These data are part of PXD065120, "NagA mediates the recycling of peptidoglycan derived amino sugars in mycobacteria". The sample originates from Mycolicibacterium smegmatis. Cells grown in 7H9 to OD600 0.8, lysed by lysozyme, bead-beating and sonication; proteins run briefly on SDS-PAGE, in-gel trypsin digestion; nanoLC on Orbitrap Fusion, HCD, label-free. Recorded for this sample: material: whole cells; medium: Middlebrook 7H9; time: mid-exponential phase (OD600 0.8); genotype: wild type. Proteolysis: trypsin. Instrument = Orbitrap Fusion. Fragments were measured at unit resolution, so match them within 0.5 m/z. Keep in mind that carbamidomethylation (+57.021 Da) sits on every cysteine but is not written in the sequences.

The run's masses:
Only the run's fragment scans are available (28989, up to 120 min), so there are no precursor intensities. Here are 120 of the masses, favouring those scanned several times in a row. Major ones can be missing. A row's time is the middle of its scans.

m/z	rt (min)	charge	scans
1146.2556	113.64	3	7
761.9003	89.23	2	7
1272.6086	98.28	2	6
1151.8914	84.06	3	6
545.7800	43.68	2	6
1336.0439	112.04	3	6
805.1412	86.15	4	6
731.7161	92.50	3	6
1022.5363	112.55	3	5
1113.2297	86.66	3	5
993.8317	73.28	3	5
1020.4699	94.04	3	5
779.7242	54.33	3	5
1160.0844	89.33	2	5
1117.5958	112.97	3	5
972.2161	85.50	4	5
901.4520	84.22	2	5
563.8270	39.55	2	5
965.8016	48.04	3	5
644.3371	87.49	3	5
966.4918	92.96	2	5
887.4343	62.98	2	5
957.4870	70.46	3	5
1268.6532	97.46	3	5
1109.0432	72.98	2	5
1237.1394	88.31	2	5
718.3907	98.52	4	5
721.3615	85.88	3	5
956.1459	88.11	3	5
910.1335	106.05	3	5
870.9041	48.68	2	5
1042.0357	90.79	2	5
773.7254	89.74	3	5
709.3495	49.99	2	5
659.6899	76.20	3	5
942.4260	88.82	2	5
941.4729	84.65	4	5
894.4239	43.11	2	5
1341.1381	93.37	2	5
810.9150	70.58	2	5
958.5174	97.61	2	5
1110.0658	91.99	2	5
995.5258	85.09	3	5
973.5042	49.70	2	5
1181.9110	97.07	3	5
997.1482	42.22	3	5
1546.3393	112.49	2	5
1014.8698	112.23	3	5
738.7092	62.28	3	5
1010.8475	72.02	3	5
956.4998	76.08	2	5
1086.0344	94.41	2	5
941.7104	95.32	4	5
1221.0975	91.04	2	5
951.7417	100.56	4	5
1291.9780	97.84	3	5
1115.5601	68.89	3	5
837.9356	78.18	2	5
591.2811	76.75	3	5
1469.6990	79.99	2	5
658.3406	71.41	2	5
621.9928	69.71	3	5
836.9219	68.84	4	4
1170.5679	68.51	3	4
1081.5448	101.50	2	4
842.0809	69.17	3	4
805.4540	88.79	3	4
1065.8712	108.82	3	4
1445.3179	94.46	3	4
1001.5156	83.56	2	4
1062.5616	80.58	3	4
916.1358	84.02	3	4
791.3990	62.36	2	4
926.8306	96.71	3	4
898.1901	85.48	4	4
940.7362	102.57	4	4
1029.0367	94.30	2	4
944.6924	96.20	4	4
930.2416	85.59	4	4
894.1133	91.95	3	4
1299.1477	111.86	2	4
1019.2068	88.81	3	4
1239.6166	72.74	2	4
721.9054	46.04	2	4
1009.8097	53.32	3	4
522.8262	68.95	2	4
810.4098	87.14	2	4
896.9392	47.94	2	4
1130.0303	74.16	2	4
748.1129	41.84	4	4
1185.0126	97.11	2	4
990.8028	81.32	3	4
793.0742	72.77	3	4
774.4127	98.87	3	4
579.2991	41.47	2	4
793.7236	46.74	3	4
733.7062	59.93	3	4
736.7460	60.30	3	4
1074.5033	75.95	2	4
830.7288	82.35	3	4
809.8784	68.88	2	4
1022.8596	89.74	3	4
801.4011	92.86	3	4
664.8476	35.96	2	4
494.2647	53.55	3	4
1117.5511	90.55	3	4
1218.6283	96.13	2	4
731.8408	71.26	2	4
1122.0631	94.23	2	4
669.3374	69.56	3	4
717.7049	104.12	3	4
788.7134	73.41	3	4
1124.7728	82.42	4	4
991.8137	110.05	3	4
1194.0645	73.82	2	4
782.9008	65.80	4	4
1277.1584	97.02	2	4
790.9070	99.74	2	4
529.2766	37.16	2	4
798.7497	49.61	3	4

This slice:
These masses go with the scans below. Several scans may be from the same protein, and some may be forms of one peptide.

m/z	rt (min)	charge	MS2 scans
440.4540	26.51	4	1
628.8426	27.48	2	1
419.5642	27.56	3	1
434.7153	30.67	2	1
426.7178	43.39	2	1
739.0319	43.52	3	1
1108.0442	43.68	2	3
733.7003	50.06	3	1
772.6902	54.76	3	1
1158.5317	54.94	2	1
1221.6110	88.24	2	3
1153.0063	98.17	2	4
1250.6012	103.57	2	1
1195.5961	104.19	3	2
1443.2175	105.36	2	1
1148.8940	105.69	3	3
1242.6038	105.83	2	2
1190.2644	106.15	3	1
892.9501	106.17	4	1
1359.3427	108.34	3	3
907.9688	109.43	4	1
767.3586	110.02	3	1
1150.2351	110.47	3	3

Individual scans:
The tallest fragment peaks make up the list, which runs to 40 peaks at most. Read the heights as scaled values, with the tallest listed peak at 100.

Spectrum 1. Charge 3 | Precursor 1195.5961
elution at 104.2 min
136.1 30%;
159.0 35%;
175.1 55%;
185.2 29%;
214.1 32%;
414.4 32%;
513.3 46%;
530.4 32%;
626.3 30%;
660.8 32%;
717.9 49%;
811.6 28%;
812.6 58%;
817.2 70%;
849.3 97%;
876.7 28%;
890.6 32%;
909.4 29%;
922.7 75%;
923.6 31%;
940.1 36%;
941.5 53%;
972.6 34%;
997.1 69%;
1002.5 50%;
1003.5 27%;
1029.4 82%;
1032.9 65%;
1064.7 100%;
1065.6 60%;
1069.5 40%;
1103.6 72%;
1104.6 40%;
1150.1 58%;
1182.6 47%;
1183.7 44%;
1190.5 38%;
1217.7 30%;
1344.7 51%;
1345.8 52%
Matched peaks: 175.1 [y1]; 530.4 [y4]; 1002.5 [y9]; 1103.6 [y10]; 1344.7 [y13]; 214.1 [b2]; 513.3 [b5]; 626.3 [b6]; 812.6 [b7]; 941.5 [b8]; 1069.5 [b9]; 1182.6 [b10]; 717.9 [b12^2]; 922.7 [b15^2]; 1029.4 [b17^2]; 1064.7 [b18^2]; 159.0 [immonium W]; 1003.5 [y9 M+1]; 1104.6 [y10 M+1]; 1183.7 [b10 M+1]; 1345.8 [y13 M+1]
Putative peptide: RGAEVLWEQLHDM[Oxidation]DFVNALGALTGNMAVQQVR, firm
From: Isocitrate lyase (icl, I7G4E1)

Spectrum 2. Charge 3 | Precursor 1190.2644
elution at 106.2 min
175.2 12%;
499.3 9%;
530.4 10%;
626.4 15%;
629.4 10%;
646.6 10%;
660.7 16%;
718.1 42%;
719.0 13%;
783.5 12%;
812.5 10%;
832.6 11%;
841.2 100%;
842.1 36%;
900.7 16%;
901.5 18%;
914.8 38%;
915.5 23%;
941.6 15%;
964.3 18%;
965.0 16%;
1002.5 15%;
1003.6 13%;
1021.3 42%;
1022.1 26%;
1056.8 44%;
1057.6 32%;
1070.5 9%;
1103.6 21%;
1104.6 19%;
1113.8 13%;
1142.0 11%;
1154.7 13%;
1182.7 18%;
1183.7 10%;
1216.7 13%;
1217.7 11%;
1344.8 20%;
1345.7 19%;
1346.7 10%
Relative to scan 1, the neutral mass is about 16.00 Da lighter. The peaks in common include that scan's b8, b10, b12^2, y1, y4, y9, y10 and y13. Shifted by that mass, divided by the ion's charge: scan 1's b15^2 to 914.8, b17^2 to 1021.3, b18^2 to 1056.8.
Matched peaks: 175.2 [y1]; 530.4 [y4]; 629.4 [y5]; 1002.5 [y9]; 1103.6 [y10]; 1216.7 [y11]; 1344.8 [y13]; 626.4 [b6]; 812.5 [b7]; 941.6 [b8]; 1182.7 [b10]; 660.7 [b11^2]; 718.1 [b12^2]; 783.5 [b13^2]; 841.2 [b14^2]; 914.8 [b15^2]; 964.3 [b16^2]; 1021.3 [b17^2]; 1056.8 [b18^2]; 1142.0 [b20^2]; 1154.7 [a10]; 1183.7 [b10 M+1]; 1217.7 [y11 M+1]; 1345.7 [y13 M+1]
Putative peptide: RGAEVLWEQLHDMDFVNALGALTGNMAVQQVR, firm
From: Isocitrate lyase (icl, I7G4E1)

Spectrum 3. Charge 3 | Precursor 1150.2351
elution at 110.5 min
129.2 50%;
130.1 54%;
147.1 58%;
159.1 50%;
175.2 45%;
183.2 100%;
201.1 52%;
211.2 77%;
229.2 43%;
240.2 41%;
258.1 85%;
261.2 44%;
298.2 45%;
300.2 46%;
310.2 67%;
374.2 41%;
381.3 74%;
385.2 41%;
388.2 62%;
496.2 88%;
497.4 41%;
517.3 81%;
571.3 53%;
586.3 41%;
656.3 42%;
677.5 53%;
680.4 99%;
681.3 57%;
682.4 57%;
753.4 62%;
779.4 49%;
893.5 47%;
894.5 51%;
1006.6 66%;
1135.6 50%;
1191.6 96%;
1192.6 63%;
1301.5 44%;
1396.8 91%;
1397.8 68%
Matched peaks: 147.1 [y1]; 388.2 [y3]; 517.3 [y4]; 680.4 [y5]; 779.4 [y6]; 893.5 [y7]; 1006.6 [y8]; 1191.6 [y11]; 229.2 [b2]; 1301.5 [b12]; 129.2 [y1-H2O]; 571.3 [b6-H2O]; 201.1 [a2]; 258.1 [a3]; 159.1 [immonium W]; 681.3 [y5 M+1]; 1192.6 [y11 M+1]
Putative peptide: VEGDTSVENWLAPIVADGEAGFGGALNVYELQK, good
From: Isocitrate lyase (icl, I7G4E1)

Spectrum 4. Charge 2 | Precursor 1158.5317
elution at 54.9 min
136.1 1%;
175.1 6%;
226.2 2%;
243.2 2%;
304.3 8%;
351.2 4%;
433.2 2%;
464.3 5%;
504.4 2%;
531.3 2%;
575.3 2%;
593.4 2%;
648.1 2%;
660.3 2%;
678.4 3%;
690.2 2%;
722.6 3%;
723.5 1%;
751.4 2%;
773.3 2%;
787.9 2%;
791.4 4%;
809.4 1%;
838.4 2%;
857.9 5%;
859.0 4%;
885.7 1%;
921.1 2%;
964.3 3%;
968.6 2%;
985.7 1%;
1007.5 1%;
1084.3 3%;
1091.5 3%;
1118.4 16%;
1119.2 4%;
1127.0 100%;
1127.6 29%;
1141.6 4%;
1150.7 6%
Matched peaks: 175.1 [y1]; 304.3 [y2]; 575.3 [y5]; 722.6 [y6]; 1007.5 [y8]; 964.3 [y16^2]; 243.2 [b2]; 1118.4 [y9-H2O]; 723.5 [y6 M+1]
Putative peptide: NQM[Oxidation]SAYVELQEREFAAEER, firm
From: Isocitrate lyase (icl, I7G4E1)

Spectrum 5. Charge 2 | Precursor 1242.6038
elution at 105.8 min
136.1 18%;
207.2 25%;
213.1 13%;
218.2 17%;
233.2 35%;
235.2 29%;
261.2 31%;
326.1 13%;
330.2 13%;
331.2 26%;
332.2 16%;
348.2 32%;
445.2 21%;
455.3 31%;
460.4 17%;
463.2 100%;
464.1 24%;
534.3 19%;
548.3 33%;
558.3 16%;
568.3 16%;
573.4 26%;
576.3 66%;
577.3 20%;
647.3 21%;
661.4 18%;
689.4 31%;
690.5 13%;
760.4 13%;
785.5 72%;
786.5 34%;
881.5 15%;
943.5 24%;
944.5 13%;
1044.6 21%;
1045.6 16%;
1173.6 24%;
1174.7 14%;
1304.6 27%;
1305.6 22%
Matched peaks: 218.2 [y2]; 331.2 [y3]; 460.4 [y4]; 573.4 [y5]; 785.5 [y7]; 943.5 [y9]; 1044.6 [y10]; 1173.6 [y11]; 1304.6 [y12]; 235.2 [b2]; 881.5 [b8]; 548.3 [b5-H2O]; 207.2 [a2]; 136.1 [immonium Y]; 786.5 [y7 M+1]; 944.5 [y9 M+1]; 1045.6 [y10 M+1]; 1174.7 [y11 M+1]; 1305.6 [y12 M+1]
Putative peptide: AYAPYSDLIWMETGTPDLELAK, firm
From: Isocitrate lyase (icl, I7G4E1)

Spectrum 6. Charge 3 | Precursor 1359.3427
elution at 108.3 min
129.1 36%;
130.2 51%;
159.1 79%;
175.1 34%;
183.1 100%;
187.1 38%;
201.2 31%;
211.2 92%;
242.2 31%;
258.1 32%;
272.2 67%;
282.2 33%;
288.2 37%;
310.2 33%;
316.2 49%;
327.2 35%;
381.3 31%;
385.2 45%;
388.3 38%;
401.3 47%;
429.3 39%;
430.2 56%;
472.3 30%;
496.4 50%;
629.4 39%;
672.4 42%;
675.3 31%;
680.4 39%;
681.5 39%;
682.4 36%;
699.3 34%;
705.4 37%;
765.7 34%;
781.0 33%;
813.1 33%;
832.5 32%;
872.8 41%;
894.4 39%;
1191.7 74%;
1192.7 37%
Compared with scan 3, the neutral mass is about 627.32 Da heavier. The peaks in common include scan 3's y3, y5 and y11.
Matched peaks: 388.3 [y3]; 680.4 [y5]; 1191.7 [y11]; 187.1 [b2]; 316.2 [b3]; 129.1 [y1-H2O]; 288.2 [a3]; 159.1 [immonium W]; 1192.7 [y11 M+1]
Putative peptide: ADEIAKVEGDTSVENWLAPIVADGEAGFGGALNVYELQK, tentative
From: Isocitrate lyase (icl, I7G4E1), if the peptide is right

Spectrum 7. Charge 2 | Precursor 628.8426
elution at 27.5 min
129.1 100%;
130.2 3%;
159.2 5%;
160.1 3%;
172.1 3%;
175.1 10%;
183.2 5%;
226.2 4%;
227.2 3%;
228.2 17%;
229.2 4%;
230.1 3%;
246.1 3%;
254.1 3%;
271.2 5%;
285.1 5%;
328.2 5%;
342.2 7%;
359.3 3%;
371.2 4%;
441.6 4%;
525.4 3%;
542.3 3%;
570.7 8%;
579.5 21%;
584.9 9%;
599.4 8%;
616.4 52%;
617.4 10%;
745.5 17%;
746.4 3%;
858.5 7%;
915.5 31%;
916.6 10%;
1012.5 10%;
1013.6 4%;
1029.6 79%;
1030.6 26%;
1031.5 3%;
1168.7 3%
Matched peaks: 175.1 [y1]; 246.1 [y2]; 359.3 [y3]; 616.4 [y5]; 745.5 [y6]; 858.5 [y7]; 915.5 [y8]; 1029.6 [y9]; 579.5 [y10^2]; 228.2 [b2]; 599.4 [y5-NH3]; 1012.5 [y9-NH3]; 617.4 [y5 M+1]; 746.4 [y6 M+1]; 916.6 [y8 M+1]; 1013.6 [y9-NH3 M+1]; 1030.6 [y9 M+1]
Putative peptide: VKNGLEPCIAR, firm
From: Isocitrate lyase (icl, I7G4E1)

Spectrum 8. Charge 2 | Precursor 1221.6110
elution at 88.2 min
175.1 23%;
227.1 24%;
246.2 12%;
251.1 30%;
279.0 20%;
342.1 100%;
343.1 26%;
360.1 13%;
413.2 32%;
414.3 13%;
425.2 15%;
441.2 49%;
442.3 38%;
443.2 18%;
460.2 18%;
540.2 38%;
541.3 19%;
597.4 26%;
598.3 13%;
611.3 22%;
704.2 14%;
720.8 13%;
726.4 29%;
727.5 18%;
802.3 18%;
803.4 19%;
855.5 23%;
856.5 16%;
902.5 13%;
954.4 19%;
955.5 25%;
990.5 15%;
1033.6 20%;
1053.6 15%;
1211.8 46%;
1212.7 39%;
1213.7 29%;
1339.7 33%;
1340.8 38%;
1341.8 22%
Matched peaks: 175.1 [y1]; 246.2 [y2]; 460.2 [y4]; 597.4 [y5]; 726.4 [y6]; 855.5 [y7]; 954.4 [y8]; 1053.6 [y9]; 1211.8 [y11]; 1339.7 [y12]; 279.0 [b2]; 990.5 [b9]; 802.3 [b7-H2O]; 251.1 [a2]; 598.3 [y5 M+1]; 856.5 [y7 M+1]
Putative peptide: DYTPEDVVALQGTVVEEHTLAR, firm
From: Isocitrate lyase (icl, I7G4E1)

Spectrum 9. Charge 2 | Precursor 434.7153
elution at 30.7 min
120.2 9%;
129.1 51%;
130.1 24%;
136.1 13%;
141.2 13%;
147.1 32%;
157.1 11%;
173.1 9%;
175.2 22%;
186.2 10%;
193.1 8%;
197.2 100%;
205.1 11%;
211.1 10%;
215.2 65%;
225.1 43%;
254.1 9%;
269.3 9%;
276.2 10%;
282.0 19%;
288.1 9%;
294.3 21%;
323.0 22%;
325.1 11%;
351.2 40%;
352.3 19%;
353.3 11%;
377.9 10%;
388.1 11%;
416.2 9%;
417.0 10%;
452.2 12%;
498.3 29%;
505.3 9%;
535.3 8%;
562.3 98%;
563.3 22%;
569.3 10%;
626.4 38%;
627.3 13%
Matched peaks: 147.1 [y1]; 294.3 [y2]; 351.2 [y3]; 498.3 [y4]; 569.3 [y5]; 626.4 [y6]; 129.1 [y1-H2O]; 276.2 [y2-H2O]; 225.1 [b2-H2O]; 215.2 [a2]; 120.2 [immonium F]; 627.3 [y6 M+1]
Putative peptide: ELGAM[Oxidation]GFK, firm
From: Isocitrate lyase (icl, I7G4E1)

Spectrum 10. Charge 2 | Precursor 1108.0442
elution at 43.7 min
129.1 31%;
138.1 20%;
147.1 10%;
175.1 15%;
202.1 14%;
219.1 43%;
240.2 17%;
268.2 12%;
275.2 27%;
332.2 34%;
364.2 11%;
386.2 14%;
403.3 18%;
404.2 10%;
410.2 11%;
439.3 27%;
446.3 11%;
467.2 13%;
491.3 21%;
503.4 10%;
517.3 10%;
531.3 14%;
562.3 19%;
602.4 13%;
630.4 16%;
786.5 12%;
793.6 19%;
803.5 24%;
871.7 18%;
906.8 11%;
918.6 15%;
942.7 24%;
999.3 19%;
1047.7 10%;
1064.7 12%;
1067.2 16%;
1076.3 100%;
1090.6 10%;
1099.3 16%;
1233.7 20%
Matched peaks: 147.1 [y1]; 275.2 [y2]; 491.3 [y4]; 562.3 [y5]; 803.5 [y7]; 918.6 [y8]; 1047.7 [y9]; 1233.7 [y10]; 793.6 [y14^2]; 871.7 [y16^2]; 942.7 [y18^2]; 999.3 [y19^2]; 219.1 [b2]; 332.2 [b3]; 403.3 [b4]; 531.3 [b6]; 630.4 [b7]; 129.1 [y1-H2O]; 786.5 [y7-NH3]; 446.3 [a5]; 503.4 [a6]; 602.4 [a7]; 386.2 [y3-H2O or b4-NH3]; 1099.3 [p-H2O^2]
Putative peptide: AM[Oxidation]IAAGVAGSHWEDQLASEKK, firm
From: Isocitrate lyase (icl, I7G4E1)

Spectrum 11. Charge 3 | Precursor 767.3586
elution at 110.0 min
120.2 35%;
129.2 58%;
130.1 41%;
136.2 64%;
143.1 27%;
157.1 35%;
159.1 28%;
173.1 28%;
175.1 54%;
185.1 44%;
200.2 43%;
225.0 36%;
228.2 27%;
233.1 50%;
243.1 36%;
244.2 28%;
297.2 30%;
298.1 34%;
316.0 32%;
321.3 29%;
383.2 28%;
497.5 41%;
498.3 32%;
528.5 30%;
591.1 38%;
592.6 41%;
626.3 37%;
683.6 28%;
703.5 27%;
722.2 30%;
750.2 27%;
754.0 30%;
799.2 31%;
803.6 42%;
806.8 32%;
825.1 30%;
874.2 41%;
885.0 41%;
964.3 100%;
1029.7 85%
Compared with scan 4, this peptide measures about 15.99 Da lighter. Recurring here: scan 4's b2, y1, y6 and y16^2.
Matched peaks: 175.1 [y1]; 722.2 [y6]; 754.0 [y12^2]; 803.6 [y13^2]; 885.0 [y14^2]; 964.3 [y16^2]; 1029.7 [y17^2]; 243.1 [b2]; 157.1 [y1-H2O]; 120.2 [immonium F]; 136.2 [immonium Y]
Putative peptide: NQMSAYVELQEREFAAEER, good
From: Isocitrate lyase (icl, I7G4E1)

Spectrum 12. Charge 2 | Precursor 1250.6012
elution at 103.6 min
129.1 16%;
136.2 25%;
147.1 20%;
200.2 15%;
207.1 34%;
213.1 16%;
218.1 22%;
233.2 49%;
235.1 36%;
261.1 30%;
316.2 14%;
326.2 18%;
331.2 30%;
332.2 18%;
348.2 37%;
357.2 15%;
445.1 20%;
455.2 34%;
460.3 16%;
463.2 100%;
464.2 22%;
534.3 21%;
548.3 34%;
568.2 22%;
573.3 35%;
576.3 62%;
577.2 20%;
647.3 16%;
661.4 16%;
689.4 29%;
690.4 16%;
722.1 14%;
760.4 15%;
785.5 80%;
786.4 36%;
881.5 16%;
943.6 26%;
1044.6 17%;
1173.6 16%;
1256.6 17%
Compared with scan 5, the neutral mass is about 15.99 Da heavier. Shared peaks include scan 5's y2, y3, y4, y5, y7, y9, y10 and y11.
Matched peaks: 147.1 [y1]; 218.1 [y2]; 331.2 [y3]; 460.3 [y4]; 573.3 [y5]; 785.5 [y7]; 943.6 [y9]; 1044.6 [y10]; 1173.6 [y11]; 235.1 [b2]; 881.5 [b8]; 129.1 [y1-H2O]; 200.2 [y2-H2O]; 548.3 [b5-H2O]; 207.1 [a2]; 136.2 [immonium Y]; 786.4 [y7 M+1]
Putative peptide: AYAPYSDLIWM[Oxidation]ETGTPDLELAK, firm
From: Isocitrate lyase (icl, I7G4E1)

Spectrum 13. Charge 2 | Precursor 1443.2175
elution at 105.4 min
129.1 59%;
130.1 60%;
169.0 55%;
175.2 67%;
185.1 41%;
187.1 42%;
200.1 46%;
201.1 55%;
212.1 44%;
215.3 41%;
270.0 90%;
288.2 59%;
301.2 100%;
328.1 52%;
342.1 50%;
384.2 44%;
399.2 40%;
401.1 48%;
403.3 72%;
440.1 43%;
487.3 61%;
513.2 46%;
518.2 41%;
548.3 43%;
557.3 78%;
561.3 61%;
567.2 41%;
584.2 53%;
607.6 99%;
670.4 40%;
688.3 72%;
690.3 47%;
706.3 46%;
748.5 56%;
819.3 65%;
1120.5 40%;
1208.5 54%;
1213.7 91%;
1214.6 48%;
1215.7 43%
Matched peaks: 301.2 [y3]; 561.3 [y5]; 706.3 [b7]; 819.3 [b8]; 129.1 [y1-H2O]; 688.3 [b7-H2O]
Putative peptide: DTDAMTALLADDVVFTSPVAYKPYPGK, tentative
From: NADH:flavin oxidoreductase/nadh oxidase (MSMEI_6426, I7GB82), if the peptide is right

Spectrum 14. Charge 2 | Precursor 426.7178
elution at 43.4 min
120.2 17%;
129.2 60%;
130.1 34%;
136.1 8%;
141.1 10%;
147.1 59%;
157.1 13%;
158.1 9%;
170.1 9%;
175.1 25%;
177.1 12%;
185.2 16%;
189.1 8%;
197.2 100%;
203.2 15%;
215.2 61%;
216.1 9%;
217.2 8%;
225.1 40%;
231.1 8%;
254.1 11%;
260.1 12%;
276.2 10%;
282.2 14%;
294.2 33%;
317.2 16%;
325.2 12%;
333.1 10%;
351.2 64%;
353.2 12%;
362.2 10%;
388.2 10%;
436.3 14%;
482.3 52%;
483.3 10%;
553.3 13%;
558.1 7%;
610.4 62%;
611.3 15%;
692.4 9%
Relative to scan 9, the neutral mass is about 16.00 Da lighter. The peaks in common include that scan's y1, y2 and y3. Shifted by that mass: that scan's y4 to 482.3, y5 to 553.3, y6 to 610.4.
Matched peaks: 147.1 [y1]; 294.2 [y2]; 351.2 [y3]; 482.3 [y4]; 553.3 [y5]; 610.4 [y6]; 129.2 [y1-H2O]; 276.2 [y2-H2O]; 225.1 [b2-H2O]; 282.2 [b3-H2O]; 353.2 [b4-H2O]; 215.2 [a2]; 120.2 [immonium F]; 483.3 [y4 M+1]; 611.3 [y6 M+1]
Putative peptide: ELGAMGFK, firm
From: Isocitrate lyase (icl, I7G4E1)

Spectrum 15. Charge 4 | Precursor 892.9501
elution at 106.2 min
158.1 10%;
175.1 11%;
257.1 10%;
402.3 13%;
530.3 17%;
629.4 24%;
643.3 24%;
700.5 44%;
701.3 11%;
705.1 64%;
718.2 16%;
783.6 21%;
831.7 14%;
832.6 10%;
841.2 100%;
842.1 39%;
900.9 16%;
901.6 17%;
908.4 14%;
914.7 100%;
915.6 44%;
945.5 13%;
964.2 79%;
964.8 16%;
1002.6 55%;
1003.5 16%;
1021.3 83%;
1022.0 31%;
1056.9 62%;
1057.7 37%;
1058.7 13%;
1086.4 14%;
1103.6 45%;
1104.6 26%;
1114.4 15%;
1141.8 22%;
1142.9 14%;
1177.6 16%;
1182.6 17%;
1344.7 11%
The same neutral mass as scan 2, in a different charge state and at about the same time. The peaks in common include that scan's b17^2, b20^2, y1, y4, y5, y9, y10 and y13.
Matched peaks: 175.1 [y1]; 402.3 [y3]; 530.3 [y4]; 629.4 [y5]; 700.5 [y6]; 945.5 [y8]; 1002.6 [y9]; 1103.6 [y10]; 1344.7 [y13]; 1182.6 [b10]; 718.2 [b12^2]; 783.6 [b13^2]; 841.2 [b14^2]; 914.7 [b15^2]; 964.2 [b16^2]; 643.3 [b16^3]; 1021.3 [b17^2]; 705.1 [b18^3]; 1141.8 [b20^2]; 1177.6 [b21^2]; 158.1 [y1-NH3]; 1056.9 [b18^2 or b29^3]; 701.3 [y6 M+1]; 1003.5 [y9 M+1]; 1104.6 [y10 M+1]
Putative peptide: RGAEVLWEQLHDMDFVNALGALTGNMAVQQVR, firm
From: Isocitrate lyase (icl, I7G4E1)

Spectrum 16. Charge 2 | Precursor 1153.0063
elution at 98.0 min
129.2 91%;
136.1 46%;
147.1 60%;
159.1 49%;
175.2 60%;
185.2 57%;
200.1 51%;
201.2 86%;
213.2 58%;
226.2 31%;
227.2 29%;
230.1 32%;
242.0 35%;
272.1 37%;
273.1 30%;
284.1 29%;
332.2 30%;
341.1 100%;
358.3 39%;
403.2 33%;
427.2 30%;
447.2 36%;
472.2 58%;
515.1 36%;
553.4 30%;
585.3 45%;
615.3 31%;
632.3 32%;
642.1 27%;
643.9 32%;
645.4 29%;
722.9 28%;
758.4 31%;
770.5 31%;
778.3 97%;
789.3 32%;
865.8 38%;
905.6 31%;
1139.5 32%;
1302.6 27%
Matched peaks: 147.1 [y1]; 447.2 [y3]; 778.3 [y6]; 1139.5 [y9]; 1302.6 [y10]; 201.2 [b2]; 129.2 [y1-H2O]; 427.2 [b4-H2O]; 136.1 [immonium Y]; 159.1 [immonium W]
Putative peptide: AEFPDQMLAYNCSPSFNWK, good
From: Isocitrate lyase (icl, I7G4E1)

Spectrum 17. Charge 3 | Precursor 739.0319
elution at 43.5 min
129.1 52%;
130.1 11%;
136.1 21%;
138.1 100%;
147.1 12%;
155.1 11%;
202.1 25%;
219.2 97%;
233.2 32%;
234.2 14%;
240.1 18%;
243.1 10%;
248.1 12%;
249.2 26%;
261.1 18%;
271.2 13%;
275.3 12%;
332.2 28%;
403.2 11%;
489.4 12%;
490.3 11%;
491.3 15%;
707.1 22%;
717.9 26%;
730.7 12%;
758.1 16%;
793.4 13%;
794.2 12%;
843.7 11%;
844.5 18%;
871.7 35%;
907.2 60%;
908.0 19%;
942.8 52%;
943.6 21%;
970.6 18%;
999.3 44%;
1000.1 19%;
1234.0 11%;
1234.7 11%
The same neutral mass as scan 10, at another charge and at about the same time. Shared peaks include that scan's b4, y1, y2, y4, y14^2, y16^2, y18^2 and y19^2.
Matched peaks: 147.1 [y1]; 275.3 [y2]; 138.1 [y2^2]; 491.3 [y4]; 758.1 [y13^2]; 793.4 [y14^2]; 871.7 [y16^2]; 907.2 [y17^2]; 942.8 [y18^2]; 999.3 [y19^2]; 219.2 [b2]; 332.2 [b3]; 403.2 [b4]; 707.1 [b14^2]; 129.1 [y1-H2O]
Putative peptide: AM[Oxidation]IAAGVAGSHWEDQLASEKK, firm
From: Isocitrate lyase (icl, I7G4E1)

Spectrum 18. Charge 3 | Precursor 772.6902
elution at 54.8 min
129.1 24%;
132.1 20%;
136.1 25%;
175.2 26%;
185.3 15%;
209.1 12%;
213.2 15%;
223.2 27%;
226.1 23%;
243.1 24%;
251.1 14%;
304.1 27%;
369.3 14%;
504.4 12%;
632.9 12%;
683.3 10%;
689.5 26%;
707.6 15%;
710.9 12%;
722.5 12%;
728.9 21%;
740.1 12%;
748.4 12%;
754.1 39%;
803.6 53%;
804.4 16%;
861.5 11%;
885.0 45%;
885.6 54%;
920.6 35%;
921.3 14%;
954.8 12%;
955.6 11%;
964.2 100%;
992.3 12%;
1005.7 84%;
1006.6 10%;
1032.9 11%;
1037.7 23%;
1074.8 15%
The same neutral mass as scan 4, in a different charge state and at about the same time. The peaks in common include that scan's b2, y1, y2, y6 and y16^2.
Matched peaks: 175.2 [y1]; 304.1 [y2]; 722.5 [y6]; 632.9 [y10^2]; 689.5 [y11^2]; 754.1 [y12^2]; 803.6 [y13^2]; 885.0 [y14^2]; 920.6 [y15^2]; 964.2 [y16^2]; 1037.7 [y17^2]; 243.1 [b2]; 226.1 [b2-NH3]; 921.3 [b8-H2O]; 683.3 [a6]; 504.4 [y4 or y8^2]; 136.1 [immonium Y]
Putative peptide: NQM[Oxidation]SAYVELQEREFAAEER, firm
From: Isocitrate lyase (icl, I7G4E1)

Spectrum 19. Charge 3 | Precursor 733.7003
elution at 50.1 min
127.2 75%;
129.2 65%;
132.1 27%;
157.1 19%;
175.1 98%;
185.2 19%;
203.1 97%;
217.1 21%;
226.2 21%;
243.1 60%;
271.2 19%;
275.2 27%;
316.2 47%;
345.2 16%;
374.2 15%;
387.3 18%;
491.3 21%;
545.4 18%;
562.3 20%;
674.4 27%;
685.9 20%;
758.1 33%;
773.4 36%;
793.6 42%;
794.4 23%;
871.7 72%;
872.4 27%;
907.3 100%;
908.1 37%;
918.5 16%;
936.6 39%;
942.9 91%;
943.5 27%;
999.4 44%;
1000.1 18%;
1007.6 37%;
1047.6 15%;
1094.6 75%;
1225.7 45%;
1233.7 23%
Compared with scan 10, this peptide measures about 15.99 Da lighter. Shared peaks include that scan's y5, y8, y9, y10, y14^2, y16^2, y18^2 and y19^2. Moved by the same mass: that scan's b2 to 203.1, b3 to 316.2, b4 to 387.3.
Matched peaks: 275.2 [y2]; 491.3 [y4]; 562.3 [y5]; 918.5 [y8]; 1047.6 [y9]; 1233.7 [y10]; 685.9 [y11^2]; 758.1 [y13^2]; 793.6 [y14^2]; 871.7 [y16^2]; 907.3 [y17^2]; 942.9 [y18^2]; 999.4 [y19^2]; 203.1 [b2]; 316.2 [b3]; 387.3 [b4]; 129.2 [y1-H2O]; 545.4 [y5-NH3]; 185.2 [b2-H2O]; 175.1 [a2]
Putative peptide: AMIAAGVAGSHWEDQLASEKK, firm
From: Isocitrate lyase (icl, I7G4E1)

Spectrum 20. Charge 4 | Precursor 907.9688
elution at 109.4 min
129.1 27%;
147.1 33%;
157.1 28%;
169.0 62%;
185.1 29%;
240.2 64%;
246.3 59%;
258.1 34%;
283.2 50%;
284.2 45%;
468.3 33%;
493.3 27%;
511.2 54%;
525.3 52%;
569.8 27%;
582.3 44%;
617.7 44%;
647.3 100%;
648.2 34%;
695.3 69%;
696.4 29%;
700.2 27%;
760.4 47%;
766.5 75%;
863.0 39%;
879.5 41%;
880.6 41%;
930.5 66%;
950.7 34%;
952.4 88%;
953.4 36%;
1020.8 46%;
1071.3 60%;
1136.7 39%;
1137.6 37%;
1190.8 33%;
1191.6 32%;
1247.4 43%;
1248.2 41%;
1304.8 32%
Matched peaks: 147.1 [y1]; 246.3 [y2]; 647.3 [y6]; 760.4 [y7]; 930.5 [y9]; 1190.8 [y11]; 700.2 [y13^2]; 863.0 [y15^2]; 1020.8 [y18^2]; 1071.3 [y19^2]; 1247.4 [y23^2]; 1304.8 [y24^2]; 185.1 [b2]; 695.3 [b7]; 766.5 [b8]; 879.5 [b9]; 1136.7 [b12]; 129.1 [y1-H2O]; 157.1 [a2]; 648.2 [y6 M+1]; 696.4 [b7 M+1]; 1191.6 [y11 M+1]
Putative peptide: LAPGQLDAIAADPAALTSLDYYHAFLGLLGNDDVK, firm
From: Beta-Ig-H3/fasciclin (MSMEI_5061, I7FJJ8)

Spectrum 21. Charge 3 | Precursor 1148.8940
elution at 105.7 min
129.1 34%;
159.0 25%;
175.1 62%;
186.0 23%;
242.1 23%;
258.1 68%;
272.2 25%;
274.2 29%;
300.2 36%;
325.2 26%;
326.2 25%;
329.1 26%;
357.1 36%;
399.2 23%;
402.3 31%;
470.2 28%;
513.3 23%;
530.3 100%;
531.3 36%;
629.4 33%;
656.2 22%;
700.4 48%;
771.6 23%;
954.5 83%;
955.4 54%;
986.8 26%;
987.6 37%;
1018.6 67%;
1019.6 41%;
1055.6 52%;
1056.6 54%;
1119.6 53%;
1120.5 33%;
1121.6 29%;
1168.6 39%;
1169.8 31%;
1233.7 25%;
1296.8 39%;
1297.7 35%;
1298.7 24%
Compared with scan 15, the neutral mass is about 124.11 Da lighter. Recurring here: scan 15's y1, y3, y4, y5 and y6.
Matched peaks: 175.1 [y1]; 274.2 [y2]; 402.3 [y3]; 530.3 [y4]; 629.4 [y5]; 700.4 [y6]; 1018.6 [y9]; 1119.6 [y10]; 129.1 [b2]; 258.1 [b3]; 357.1 [b4]; 470.2 [b5]; 656.2 [b6]; 513.3 [y4-NH3]; 1233.7 [b23-H2O^2]; 329.1 [a4 or b6^2]; 986.8 [b17^2 or y26-H2O^3]; 159.0 [immonium W]; 531.3 [y4 M+1]; 1019.6 [y9 M+1]; 1120.5 [y10 M+1]
Putative peptide: GAEVLWEQLHDM[Oxidation]DFVNALGALTGNM[Oxidation]AVQQVR, good
From: Isocitrate lyase (icl, I7G4E1)

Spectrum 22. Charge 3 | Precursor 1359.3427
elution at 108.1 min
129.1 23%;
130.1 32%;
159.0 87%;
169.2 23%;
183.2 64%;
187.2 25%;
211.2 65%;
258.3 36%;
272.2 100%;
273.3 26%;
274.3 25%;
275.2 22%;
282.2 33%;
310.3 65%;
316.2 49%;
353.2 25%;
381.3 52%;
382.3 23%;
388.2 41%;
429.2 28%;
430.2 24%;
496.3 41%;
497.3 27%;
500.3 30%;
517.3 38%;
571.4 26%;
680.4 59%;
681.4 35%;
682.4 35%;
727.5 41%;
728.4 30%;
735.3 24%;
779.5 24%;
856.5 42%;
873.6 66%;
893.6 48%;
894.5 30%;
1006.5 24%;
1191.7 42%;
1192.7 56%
Compared with scan 3, the neutral mass is about 627.32 Da heavier. Recurring here: scan 3's y3, y4, y5, y6, y7, y8 and y11. Moved by the same mass: that scan's b2 to 856.5 (b8 here).
Matched peaks: 275.2 [y2]; 388.2 [y3]; 517.3 [y4]; 680.4 [y5]; 779.5 [y6]; 893.6 [y7]; 1006.5 [y8]; 1191.7 [y11]; 187.2 [b2]; 316.2 [b3]; 429.2 [b4]; 500.3 [b5]; 727.5 [b7]; 856.5 [b8]; 129.1 [y1-H2O]; 169.2 [b2-H2O]; 159.0 [immonium W]; 894.5 [y7 M+1]
Putative peptide: ADEIAKVEGDTSVENWLAPIVADGEAGFGGALNVYELQK, good
From: Isocitrate lyase (icl, I7G4E1)

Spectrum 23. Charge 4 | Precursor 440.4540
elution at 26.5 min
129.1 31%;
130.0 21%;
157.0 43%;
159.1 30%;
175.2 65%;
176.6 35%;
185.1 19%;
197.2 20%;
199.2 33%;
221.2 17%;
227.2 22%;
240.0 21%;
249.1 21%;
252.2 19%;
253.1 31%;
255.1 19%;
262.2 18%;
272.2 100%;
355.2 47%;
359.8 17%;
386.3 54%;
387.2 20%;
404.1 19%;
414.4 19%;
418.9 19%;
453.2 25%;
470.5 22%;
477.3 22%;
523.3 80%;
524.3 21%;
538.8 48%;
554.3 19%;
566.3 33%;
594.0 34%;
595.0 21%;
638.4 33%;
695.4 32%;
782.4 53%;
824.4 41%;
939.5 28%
Matched peaks: 175.2 [y1]; 272.2 [y2]; 386.3 [y3]; 523.3 [y4]; 262.2 [y4^2]; 638.4 [y5]; 824.4 [y6]; 939.5 [y7]; 470.5 [y7^2]; 538.8 [y8^2]; 359.8 [y8^3]; 185.1 [b2]; 255.1 [y2-NH3]; 159.1 [immonium W]; 524.3 [y4 M+1]
Putative peptide: SPEQIQHDWDHNPR, firm
From: Isocitrate lyase (icl, I7G4E1)

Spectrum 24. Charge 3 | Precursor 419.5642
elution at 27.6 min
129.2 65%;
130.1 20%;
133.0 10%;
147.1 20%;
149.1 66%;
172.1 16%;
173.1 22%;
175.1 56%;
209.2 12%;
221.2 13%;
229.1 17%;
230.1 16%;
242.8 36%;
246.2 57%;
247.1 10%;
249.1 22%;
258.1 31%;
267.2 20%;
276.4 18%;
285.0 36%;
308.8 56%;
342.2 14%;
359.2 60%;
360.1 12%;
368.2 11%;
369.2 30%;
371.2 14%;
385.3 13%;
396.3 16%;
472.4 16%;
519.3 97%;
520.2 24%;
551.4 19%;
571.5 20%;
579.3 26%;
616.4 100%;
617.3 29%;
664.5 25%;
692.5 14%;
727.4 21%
Same neutral mass as scan 7, in a different charge state and at about the same time. Shared peaks include that scan's y1, y2, y3, y5 and y10^2.
Matched peaks: 175.1 [y1]; 246.2 [y2]; 359.2 [y3]; 519.3 [y4]; 616.4 [y5]; 308.8 [y5^2]; 579.3 [y10^2]; 342.2 [b3]; 229.1 [y2-NH3]; 371.2 [a4]; 360.1 [y3 M+1]; 520.2 [y4 M+1]; 617.3 [y5 M+1]
Putative peptide: VKNGLEPCIAR, firm
From: Isocitrate lyase (icl, I7G4E1)

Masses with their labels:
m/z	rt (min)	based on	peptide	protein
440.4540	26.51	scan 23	SPEQIQHDWDHNPR	icl
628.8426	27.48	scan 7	VKNGLEPCIAR	icl
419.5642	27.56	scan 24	VKNGLEPCIAR	icl
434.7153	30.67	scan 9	ELGAM[Oxidation]GFK	icl
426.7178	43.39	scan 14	ELGAMGFK	icl
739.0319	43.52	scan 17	AM[Oxidation]IAAGVAGSHWEDQLASEKK	icl
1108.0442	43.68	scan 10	AM[Oxidation]IAAGVAGSHWEDQLASEKK	icl
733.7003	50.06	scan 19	AMIAAGVAGSHWEDQLASEKK	icl
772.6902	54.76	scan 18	NQM[Oxidation]SAYVELQEREFAAEER	icl
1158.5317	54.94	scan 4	NQM[Oxidation]SAYVELQEREFAAEER	icl
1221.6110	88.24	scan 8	DYTPEDVVALQGTVVEEHTLAR	icl
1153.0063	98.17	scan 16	AEFPDQMLAYNCSPSFNWK	icl
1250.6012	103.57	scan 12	AYAPYSDLIWM[Oxidation]ETGTPDLELAK	icl
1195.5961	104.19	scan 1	RGAEVLWEQLHDM[Oxidation]DFVNALGALTGNMAVQQVR	icl
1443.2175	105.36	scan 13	DTDAMTALLADDVVFTSPVAYKPYPGK (uncertain)	NADH:flavin oxidoreductase/nadh oxidase (I7GB82), if the peptide is right
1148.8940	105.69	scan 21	GAEVLWEQLHDM[Oxidation]DFVNALGALTGNM[Oxidation]AVQQVR	icl
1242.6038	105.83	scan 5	AYAPYSDLIWMETGTPDLELAK	icl
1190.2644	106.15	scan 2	RGAEVLWEQLHDMDFVNALGALTGNMAVQQVR	icl
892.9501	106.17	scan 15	RGAEVLWEQLHDMDFVNALGALTGNMAVQQVR	icl
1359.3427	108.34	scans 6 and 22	ADEIAKVEGDTSVENWLAPIVADGEAGFGGALNVYELQK	icl
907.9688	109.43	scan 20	LAPGQLDAIAADPAALTSLDYYHAFLGLLGNDDVK	Beta-Ig-H3/fasciclin (I7FJJ8)
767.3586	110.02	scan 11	NQMSAYVELQEREFAAEER	icl
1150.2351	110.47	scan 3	VEGDTSVENWLAPIVADGEAGFGGALNVYELQK	icl

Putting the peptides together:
- Scans 1, 2, 3, 4, 5, 7, 8, 9, 10, 11, 12, 14, 15, 16, 17, 18, 19, 21, 22, 23 and 24: 12 peptides of Isocitrate lyase (icl, I7G4E1). These scans cover residues 9-22, 29-82, 131-190, 261-271, 274-295, 303-321, 335-342 and 368-386 of its 428 residues. Scan 6 may belong here too.